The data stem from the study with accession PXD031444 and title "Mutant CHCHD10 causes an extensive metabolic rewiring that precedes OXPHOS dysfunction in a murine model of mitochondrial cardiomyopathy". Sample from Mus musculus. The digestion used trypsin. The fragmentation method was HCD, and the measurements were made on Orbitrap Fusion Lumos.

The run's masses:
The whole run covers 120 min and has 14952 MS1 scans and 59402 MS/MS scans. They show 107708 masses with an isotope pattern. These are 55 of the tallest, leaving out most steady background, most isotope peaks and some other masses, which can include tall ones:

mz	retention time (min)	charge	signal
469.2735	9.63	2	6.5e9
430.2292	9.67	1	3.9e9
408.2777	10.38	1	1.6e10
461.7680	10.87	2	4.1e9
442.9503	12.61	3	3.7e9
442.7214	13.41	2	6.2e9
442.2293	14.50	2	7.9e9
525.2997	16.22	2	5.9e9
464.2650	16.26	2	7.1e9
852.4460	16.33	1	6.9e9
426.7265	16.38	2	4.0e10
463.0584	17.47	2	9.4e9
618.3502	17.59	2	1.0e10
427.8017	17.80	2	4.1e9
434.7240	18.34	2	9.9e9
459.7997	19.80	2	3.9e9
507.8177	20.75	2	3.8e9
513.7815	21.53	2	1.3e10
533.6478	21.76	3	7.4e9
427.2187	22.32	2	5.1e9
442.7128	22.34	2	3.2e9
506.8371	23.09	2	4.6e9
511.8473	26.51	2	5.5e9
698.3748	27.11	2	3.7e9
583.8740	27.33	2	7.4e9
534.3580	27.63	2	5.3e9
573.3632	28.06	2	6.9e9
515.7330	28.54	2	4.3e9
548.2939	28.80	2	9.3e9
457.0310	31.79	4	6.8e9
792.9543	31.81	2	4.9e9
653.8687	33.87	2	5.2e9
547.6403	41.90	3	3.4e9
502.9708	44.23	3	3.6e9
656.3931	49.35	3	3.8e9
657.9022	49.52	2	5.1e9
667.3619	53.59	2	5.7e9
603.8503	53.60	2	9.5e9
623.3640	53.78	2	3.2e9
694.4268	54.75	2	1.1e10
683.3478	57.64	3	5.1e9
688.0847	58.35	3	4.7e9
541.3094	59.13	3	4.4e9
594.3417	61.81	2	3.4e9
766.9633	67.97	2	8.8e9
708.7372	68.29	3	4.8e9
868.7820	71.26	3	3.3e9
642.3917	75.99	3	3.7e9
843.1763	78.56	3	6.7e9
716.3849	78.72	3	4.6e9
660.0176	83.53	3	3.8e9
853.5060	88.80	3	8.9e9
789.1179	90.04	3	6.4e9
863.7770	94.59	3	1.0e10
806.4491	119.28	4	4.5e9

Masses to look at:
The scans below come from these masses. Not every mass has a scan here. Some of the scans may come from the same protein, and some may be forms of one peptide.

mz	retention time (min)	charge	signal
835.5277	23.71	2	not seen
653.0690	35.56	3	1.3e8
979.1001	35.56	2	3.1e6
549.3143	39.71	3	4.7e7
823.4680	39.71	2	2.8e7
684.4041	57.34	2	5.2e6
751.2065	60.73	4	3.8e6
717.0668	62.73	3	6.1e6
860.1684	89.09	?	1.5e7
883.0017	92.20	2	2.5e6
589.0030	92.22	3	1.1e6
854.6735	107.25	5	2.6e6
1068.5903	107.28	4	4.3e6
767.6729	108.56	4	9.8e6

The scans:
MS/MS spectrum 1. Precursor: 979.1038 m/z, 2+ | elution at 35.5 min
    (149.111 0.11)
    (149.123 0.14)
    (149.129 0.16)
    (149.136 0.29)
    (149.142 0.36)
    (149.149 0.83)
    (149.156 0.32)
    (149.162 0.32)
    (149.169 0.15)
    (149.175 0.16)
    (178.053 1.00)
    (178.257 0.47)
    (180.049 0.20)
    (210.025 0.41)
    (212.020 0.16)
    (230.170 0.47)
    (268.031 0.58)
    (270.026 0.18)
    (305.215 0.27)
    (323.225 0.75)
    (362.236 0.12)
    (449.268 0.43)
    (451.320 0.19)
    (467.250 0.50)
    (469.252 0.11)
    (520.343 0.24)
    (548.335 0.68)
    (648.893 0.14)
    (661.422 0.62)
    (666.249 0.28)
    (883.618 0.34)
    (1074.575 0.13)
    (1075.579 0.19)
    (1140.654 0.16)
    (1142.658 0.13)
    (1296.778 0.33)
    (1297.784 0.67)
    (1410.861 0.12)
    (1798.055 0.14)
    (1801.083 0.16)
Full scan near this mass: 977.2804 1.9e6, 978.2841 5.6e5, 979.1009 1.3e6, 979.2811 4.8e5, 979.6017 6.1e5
Annotated peaks:
| m/z | ion |
|---|---|
| 548.335 | b_3 |
| 661.422 | b_4 |
| 449.268 | b_2 |
| 883.618 | y_2 |
| 1296.778 | y_6 |
| 305.215 | cleaved tag |
| 520.343 | a_3 |
| 451.320 | y_1 |
| 648.893 | y_6++ |
| 1074.575 | b_8 |
| 362.236 | b_1 |
Proposed sequence: [TMTpro]-GSVLPNSDK[TMTpro]K[TMTpro]
ID confidence: 0.99
From: Sterol carrier protein 2 (Scp2, P32020)

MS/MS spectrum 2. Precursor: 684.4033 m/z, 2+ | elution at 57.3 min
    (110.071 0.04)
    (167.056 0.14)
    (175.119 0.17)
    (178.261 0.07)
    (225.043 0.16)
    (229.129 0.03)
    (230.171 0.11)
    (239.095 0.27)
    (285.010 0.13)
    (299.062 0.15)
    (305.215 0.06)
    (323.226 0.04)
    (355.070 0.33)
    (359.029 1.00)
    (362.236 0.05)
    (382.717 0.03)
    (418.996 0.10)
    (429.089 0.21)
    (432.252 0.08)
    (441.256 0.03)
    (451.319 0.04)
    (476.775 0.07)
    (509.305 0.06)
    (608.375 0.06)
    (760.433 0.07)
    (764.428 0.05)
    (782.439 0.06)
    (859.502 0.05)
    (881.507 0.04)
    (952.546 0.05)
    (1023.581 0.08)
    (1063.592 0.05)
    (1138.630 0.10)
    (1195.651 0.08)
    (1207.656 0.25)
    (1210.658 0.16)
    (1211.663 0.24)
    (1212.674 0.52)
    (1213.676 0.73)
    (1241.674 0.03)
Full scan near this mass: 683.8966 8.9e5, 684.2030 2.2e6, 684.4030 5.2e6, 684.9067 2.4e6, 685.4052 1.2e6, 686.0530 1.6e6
Annotated peaks:
| m/z | ion |
|---|---|
| 175.119 | y_1 |
| 1023.581 | b_8 |
| 760.433 | y_8 |
| 782.439 | b_5 |
| 305.215 | cleaved tag |
| 608.375 | b_3 |
| 509.305 | b_2 |
| 362.236 | b_1 |
| 764.428 | b_5-H2O |
| 952.546 | b_7 |
| 859.502 | y_9 |
| 881.507 | b_6 |
| 229.129 | y_2-NH3 |
Proposed sequence: [TMTpro]-GFVSSVAAVAR
ID confidence: 0.90
From: Solute carrier family 25 member 34 (Slc25a34, A2ADF7)

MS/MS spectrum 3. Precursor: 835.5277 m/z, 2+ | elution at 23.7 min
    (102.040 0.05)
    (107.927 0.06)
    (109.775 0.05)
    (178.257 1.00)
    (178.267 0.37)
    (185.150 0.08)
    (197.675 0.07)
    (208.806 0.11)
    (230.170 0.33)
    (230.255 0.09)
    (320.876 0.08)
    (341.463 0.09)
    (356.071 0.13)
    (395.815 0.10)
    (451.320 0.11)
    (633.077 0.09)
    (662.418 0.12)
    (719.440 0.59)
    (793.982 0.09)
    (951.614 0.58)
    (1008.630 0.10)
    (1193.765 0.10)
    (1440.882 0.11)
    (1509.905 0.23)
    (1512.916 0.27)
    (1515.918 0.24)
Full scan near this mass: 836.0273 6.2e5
Annotated peaks:
| m/z | ion |
|---|---|
| 719.440 | y_5 |
| 951.614 | b_3 |
| 662.418 | y_4 |
| 451.320 | y_1 |
| 1008.630 | b_4 |
Proposed sequence: [TMTpro]-VK[TMTpro]DGPGGK[TMTpro]
ID confidence: 0.90
From: Sterol carrier protein 2 (Scp2, P32020)

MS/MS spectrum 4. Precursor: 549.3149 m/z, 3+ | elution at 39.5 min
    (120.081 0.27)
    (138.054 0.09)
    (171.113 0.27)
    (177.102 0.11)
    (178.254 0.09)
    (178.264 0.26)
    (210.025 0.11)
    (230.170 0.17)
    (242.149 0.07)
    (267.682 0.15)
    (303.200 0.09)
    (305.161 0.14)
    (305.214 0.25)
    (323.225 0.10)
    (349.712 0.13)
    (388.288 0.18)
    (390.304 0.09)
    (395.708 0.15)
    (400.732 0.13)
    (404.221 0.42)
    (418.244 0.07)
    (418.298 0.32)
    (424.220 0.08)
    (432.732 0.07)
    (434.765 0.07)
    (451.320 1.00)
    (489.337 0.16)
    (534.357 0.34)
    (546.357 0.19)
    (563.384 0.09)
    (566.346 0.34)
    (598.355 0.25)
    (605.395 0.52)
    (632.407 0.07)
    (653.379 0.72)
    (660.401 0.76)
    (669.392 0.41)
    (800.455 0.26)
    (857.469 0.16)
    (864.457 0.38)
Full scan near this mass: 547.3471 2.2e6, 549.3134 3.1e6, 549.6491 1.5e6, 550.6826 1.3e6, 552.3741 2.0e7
Annotated peaks:
| m/z | ion |
|---|---|
| 451.320 | y_1 |
| 660.401 | b_4 |
| 605.395 | y_3-CH4SO |
| 669.392 | y_3 |
| 864.457 | b_6 |
| 534.357 | y_2-CH4SO |
| 418.298 | b_1 |
| 800.455 | b_6-CH4SO |
| 305.214 | cleaved tag |
| 598.355 | y_2 |
| 546.357 | b_3 |
| 489.337 | b_2 |
| 390.304 | a_1 |
| 242.149 | internal GLA |
| 632.407 | a_4 |
Proposed sequence: [TMTpro]-IAGNM[Oxidation]GLAM[Oxidation]K[TMTpro]
ID confidence: 0.99
From: Sterol carrier protein 2 (Scp2, P32020)

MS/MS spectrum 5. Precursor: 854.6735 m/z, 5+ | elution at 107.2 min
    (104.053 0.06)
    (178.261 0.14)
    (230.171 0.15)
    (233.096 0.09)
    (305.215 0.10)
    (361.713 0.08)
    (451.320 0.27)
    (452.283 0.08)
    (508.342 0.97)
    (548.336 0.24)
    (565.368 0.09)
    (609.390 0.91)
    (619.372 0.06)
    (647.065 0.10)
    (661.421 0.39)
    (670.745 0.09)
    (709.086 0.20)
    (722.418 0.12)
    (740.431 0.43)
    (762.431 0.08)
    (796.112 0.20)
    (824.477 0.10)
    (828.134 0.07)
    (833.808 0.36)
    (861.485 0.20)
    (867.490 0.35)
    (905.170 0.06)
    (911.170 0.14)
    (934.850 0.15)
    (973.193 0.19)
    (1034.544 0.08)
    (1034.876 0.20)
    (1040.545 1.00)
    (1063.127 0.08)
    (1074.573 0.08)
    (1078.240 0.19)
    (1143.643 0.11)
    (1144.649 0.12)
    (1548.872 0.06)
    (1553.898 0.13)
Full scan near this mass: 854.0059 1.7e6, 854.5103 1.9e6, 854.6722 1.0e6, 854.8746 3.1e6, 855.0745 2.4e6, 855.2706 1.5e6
Compared with scan 1, this peptide measures about 2312.14 Da heavier. Shared peaks include scan 1's b_3, b_4, b_8 and y_1.
Annotated peaks:
| m/z | ion |
|---|---|
| 1040.545 | b_21+++ |
| 508.342 | y_2 |
| 609.390 | y_3 |
| 740.431 | y_4 |
| 661.421 | b_4 |
| 833.808 | b_15+++ |
| 867.490 | b_16+++ |
| 451.320 | y_1 |
| 548.336 | b_3 |
| 796.112 | b_14+++ |
| 709.086 | b_12+++ |
| 1078.240 | b_22+++ |
| 973.193 | b_19+++ |
| 934.850 | b_18+++ |
| 911.170 | b_17+++ |
| 722.418 | y_4-H2O |
| 647.065 | b_10+++ |
| 305.215 | cleaved tag |
| 670.745 | b_11+++ |
| 233.096 | internal TM |
| 1074.573 | b_8 |
| 361.713 | y_4-H2O++ |
| 762.431 | b_13+++ |
| 1063.127 | b_12++ |
| 104.053 | imm M |
| 619.372 | internal K[TMTpro]AD |
Proposed sequence: [TMTpro]-GSVLPNSDK[TMTpro]K[TMTpro]ADC[Carbamidomethyl]TITMADSDLLALMTGK[TMTpro]
ID confidence: 0.99
From: Sterol carrier protein 2 (Scp2, P32020)

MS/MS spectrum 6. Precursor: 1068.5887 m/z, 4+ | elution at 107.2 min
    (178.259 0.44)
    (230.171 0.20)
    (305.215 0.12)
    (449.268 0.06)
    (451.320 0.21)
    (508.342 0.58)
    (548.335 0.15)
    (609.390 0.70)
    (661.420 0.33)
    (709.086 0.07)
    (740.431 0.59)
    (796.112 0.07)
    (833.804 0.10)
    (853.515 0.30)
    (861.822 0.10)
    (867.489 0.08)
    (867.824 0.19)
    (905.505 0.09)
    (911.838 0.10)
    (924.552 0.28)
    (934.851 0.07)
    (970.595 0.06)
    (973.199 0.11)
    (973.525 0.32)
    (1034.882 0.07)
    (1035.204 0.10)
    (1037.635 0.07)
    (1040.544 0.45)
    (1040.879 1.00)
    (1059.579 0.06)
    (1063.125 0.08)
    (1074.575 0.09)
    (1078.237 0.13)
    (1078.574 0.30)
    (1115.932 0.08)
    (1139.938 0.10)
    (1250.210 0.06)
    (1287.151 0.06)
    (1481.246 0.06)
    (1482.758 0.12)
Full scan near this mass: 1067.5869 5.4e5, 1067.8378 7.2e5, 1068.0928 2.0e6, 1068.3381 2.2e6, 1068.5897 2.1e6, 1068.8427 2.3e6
Annotated peaks:
| m/z | ion |
|---|---|
| 1040.879 | b_21+++ M+1 |
| 609.390 | y_3 |
| 740.431 | y_4 |
| 508.342 | y_2 |
| 1040.544 | b_21+++ |
| 661.420 | b_4 |
| 973.525 | b_19+++ M+1 |
| 1078.574 | b_22+++ M+1 |
| 853.515 | y_5 |
| 924.552 | y_6 |
| 451.320 | y_1 |
| 867.824 | b_16+++ M+1 |
| 548.335 | b_3 |
| 1078.237 | b_22+++ |
| 305.215 | cleaved tag |
| 973.199 | b_19+++ |
| 833.804 | b_15+++ |
| 1074.575 | b_8 |
| 1115.932 | b_23+++ |
| 867.489 | b_16+++ |
| 1063.125 | b_12++ |
| 934.851 | b_18+++ |
| 796.112 | b_14+++ |
| 709.086 | b_12+++ |
| 1037.635 | y_7 |
| 449.268 | b_2 |
| 1250.210 | b_15++ |
Proposed sequence: [TMTpro]-GSVLPNSDK[TMTpro]K[TMTpro]ADC[Carbamidomethyl]TITMADSDLLALMTGK[TMTpro] at M+2
ID confidence: 0.98
From: Sterol carrier protein 2 (Scp2, P32020)

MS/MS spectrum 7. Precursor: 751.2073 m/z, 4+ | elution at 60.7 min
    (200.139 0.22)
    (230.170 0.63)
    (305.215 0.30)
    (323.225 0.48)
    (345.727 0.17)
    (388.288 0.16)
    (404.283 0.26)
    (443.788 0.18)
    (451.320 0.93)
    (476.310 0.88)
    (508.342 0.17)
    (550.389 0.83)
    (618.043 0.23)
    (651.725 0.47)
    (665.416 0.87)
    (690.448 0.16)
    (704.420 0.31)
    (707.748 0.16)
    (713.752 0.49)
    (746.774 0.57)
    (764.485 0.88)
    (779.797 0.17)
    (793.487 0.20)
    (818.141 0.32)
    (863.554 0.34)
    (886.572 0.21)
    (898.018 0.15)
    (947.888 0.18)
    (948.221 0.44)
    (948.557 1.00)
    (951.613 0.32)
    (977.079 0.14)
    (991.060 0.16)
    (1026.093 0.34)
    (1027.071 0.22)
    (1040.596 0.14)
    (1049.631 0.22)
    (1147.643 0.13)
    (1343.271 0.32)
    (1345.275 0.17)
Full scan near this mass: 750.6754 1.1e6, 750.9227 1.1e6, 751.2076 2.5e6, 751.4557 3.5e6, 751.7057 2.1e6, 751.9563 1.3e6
Annotated peaks:
| m/z | ion |
|---|---|
| 451.320 | y_1 |
| 476.310 | b_3++ |
| 764.485 | y_4 |
| 665.416 | y_3 |
| 550.389 | y_2 |
| 746.774 | b_13+++ |
| 713.752 | b_12+++ |
| 651.725 | b_11+++ |
| 1026.093 | y_14++ |
| 863.554 | y_5 |
| 818.141 | b_15+++ |
| 951.613 | b_3 |
| 305.215 | cleaved tag |
| 404.283 | b_1 |
| 618.043 | b_10+++ |
| 1049.631 | y_6 |
| 779.797 | b_14+++ |
| 977.079 | b_11++ |
Proposed sequence: [TMTpro]-VK[TMTpro]DGPGGK[TMTpro]EATWVVDVK[TMTpro]
ID confidence: 0.90
From: Sterol carrier protein 2 (Scp2, P32020)

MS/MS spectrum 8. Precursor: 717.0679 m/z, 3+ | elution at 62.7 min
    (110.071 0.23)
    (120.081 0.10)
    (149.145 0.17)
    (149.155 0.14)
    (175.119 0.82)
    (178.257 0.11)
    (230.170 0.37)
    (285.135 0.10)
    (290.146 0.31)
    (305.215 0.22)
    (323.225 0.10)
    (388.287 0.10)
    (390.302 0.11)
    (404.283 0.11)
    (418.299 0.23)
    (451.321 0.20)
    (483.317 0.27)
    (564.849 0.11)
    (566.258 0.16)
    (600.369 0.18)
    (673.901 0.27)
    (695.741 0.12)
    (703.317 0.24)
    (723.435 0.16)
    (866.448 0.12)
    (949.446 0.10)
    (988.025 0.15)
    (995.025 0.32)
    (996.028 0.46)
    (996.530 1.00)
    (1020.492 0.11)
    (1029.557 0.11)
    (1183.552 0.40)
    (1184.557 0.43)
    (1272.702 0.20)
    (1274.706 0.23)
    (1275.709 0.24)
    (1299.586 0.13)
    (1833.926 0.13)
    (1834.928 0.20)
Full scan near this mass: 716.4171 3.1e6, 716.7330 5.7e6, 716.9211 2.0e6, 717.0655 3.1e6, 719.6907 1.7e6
Annotated peaks:
| m/z | ion |
|---|---|
| 175.119 | y_1 |
| 1184.557 | y_9 M+1 |
| 1183.552 | y_9 |
| 290.146 | y_2 |
| 673.901 | b_6++ |
| 483.317 | b_3++ |
| 703.317 | y_5 |
| 110.071 | imm H |
| 418.299 | b_1 |
| 305.215 | cleaved tag |
| 600.369 | b_5++ |
| 723.435 | b_7++ |
| 566.258 | y_4 |
| 1020.492 | y_8 |
| 390.302 | a_1 |
| 564.849 | b_4++ |
| 949.446 | y_7 |
| 285.135 | internal HF |
| 120.081 | imm F |
Proposed sequence: [TMTpro]-LK[TMTpro]DYAFVHFEDR at M+1
ID confidence: 0.99
From: Heterogeneous nuclear ribonucleoprotein Q (Hnrnpr, Q8VHM5)

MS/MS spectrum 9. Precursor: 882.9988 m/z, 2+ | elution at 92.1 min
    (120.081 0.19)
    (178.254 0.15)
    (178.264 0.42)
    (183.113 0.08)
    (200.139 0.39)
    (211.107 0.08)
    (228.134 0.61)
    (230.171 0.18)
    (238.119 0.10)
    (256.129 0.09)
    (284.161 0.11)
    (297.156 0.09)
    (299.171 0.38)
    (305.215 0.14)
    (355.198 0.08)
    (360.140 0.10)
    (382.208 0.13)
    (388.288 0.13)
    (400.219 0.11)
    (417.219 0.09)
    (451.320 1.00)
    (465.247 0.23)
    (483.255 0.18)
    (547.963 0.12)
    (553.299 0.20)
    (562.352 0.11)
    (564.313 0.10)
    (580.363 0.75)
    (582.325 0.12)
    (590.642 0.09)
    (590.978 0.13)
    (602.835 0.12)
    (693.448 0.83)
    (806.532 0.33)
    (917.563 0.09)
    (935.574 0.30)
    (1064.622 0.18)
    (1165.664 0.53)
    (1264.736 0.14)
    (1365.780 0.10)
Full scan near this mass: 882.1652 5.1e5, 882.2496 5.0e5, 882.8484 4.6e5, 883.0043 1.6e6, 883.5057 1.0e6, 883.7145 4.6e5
Annotated peaks:
| m/z | ion |
|---|---|
| 451.320 | y_1 |
| 693.448 | y_3 |
| 580.363 | y_2 |
| 228.134 | b_2 |
| 1165.664 | y_7 |
| 200.139 | a_2 |
| 299.171 | b_3 |
| 806.532 | y_4 |
| 935.574 | y_5 |
| 483.255 | b_5-H2O |
| 1064.622 | y_6 |
| 1264.736 | y_8 |
| 305.215 | cleaved tag |
| 382.208 | b_4-H2O |
| 582.325 | b_6-H2O |
| 400.219 | b_4 |
| 562.352 | y_2-H2O |
| 360.140 | internal TEE |
| 1365.780 | y_9 |
| 917.563 | y_5-H2O |
| 211.107 | b_2-NH3 |
Proposed sequence: NLATTVTEEILEK[TMTpro]
ID confidence: 0.99
From: Heterogeneous nuclear ribonucleoprotein Q (Hnrnpr, Q8VHM5)

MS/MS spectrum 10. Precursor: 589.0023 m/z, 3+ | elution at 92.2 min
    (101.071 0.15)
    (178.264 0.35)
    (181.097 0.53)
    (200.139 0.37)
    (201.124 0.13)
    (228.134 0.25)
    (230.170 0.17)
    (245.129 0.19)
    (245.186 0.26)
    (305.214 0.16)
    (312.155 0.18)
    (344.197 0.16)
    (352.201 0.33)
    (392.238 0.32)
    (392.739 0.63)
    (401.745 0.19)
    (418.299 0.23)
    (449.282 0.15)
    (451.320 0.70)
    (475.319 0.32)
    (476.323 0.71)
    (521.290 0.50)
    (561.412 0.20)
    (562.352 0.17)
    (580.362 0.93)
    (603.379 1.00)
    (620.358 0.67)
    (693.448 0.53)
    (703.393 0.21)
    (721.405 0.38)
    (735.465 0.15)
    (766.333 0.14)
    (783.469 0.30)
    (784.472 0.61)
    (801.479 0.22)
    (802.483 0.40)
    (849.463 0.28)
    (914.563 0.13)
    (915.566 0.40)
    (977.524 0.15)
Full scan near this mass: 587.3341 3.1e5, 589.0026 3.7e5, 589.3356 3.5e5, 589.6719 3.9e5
The same neutral mass as scan 9, in a different charge state and at about the same time. The peaks in common include scan 9's b_2, y_1, y_2 and y_3.
Annotated peaks:
| m/z | ion |
|---|---|
| 580.362 | y_2 |
| 451.320 | y_1 |
| 693.448 | y_3 |
| 200.139 | a_2 |
| 228.134 | b_2 |
| 562.352 | y_2-H2O |
| 305.214 | cleaved tag |
Proposed sequence: NLATTVTEEILEK[TMTpro]
ID confidence: 0.85
From: Heterogeneous nuclear ribonucleoprotein Q (Hnrnpr, Q8VHM5)

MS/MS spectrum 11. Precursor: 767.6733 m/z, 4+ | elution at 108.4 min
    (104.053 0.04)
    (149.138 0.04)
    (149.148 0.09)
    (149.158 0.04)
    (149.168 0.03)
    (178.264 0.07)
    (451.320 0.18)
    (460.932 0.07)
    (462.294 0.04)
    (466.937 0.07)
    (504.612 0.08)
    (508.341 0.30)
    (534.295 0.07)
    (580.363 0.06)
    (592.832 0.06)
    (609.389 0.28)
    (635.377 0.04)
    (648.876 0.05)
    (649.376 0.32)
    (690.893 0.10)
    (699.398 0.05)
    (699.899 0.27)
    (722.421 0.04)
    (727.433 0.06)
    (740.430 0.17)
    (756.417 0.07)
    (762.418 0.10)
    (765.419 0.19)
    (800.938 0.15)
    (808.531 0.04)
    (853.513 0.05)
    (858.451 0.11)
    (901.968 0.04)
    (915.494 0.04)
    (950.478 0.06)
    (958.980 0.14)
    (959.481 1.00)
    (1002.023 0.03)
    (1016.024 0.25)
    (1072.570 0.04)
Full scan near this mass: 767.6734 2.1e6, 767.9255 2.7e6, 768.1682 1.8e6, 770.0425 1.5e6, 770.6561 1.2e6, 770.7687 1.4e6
Against scan 5, this peptide measures about 1201.67 Da lighter. The peaks in common include that scan's y_1, y_2, y_3 and y_4. Shifted by that mass, divided by the ion's charge: scan 5's b_12++ to 462.294 (b_3++ here).
Annotated peaks:
| m/z | ion |
|---|---|
| 959.481 | b_12++ |
| 649.376 | b_6++ |
| 508.341 | y_2 |
| 609.389 | y_3 |
| 699.899 | b_7++ |
| 1016.024 | b_13++ |
| 765.419 | b_8++ |
| 451.320 | y_1 |
| 740.430 | y_4 |
| 800.938 | b_9++ |
| 858.451 | b_10++ |
| 690.893 | b_7-H2O++ |
| 756.417 | b_8-H2O++ |
| 592.832 | b_5++ |
| 950.478 | b_12-H2O++ |
| 853.513 | y_5 |
| 1072.570 | b_14++ |
| 722.421 | y_4-H2O |
| 462.294 | b_3++ |
| 901.968 | b_11++ |
| 104.053 | imm M |
Proposed sequence: [TMTpro]-K[TMTpro]ADC[Carbamidomethyl]TITMADSDLLALMTGK[TMTpro]
ID confidence: 0.99
From: Sterol carrier protein 2 (Scp2, P32020)

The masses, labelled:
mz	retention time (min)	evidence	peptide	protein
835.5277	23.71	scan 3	[TMTpro]-VK[TMTpro]DGPGGK[TMTpro]	Scp2
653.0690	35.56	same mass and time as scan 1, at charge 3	[TMTpro]-GSVLPNSDK[TMTpro]K[TMTpro]	Scp2
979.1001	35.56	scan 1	[TMTpro]-GSVLPNSDK[TMTpro]K[TMTpro]	Scp2
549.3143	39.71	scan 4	[TMTpro]-IAGNM[Oxidation]GLAM[Oxidation]K[TMTpro]	Scp2
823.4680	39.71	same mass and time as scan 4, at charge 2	[TMTpro]-IAGNM[Oxidation]GLAM[Oxidation]K[TMTpro]	Scp2
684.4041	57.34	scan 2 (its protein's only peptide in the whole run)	[TMTpro]-GFVSSVAAVAR	Slc25a34 (rests on one peptide)
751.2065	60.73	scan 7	[TMTpro]-VK[TMTpro]DGPGGK[TMTpro]EATWVVDVK[TMTpro]	Scp2
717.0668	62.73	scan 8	[TMTpro]-LK[TMTpro]DYAFVHFEDR at M+1	Hnrnpr
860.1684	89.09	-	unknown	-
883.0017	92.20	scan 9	NLATTVTEEILEK[TMTpro]	Hnrnpr
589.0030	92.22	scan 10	NLATTVTEEILEK[TMTpro]	Hnrnpr
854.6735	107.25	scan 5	[TMTpro]-GSVLPNSDK[TMTpro]K[TMTpro]ADC[Carbamidomethyl]TITMADSDLLALMTGK[TMTpro]	Scp2
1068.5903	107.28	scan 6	[TMTpro]-GSVLPNSDK[TMTpro]K[TMTpro]ADC[Carbamidomethyl]TITMADSDLLALMTGK[TMTpro] at M+2	Scp2
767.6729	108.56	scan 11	[TMTpro]-K[TMTpro]ADC[Carbamidomethyl]TITMADSDLLALMTGK[TMTpro]	Scp2

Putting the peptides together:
- Scans 1, 3, 4, 5, 6, 7 and 11: 6 peptides of Sterol carrier protein 2 (Scp2, P32020). These scans cover residues 463-479, 483-511 and 525-534 of its 547 residues.
- Scans 8, 9 and 10: 2 peptides of Heterogeneous nuclear ribonucleoprotein Q (Hnrnpr, Q8VHM5). These scans cover residues 347-359 and 373-384 of its 632 residues.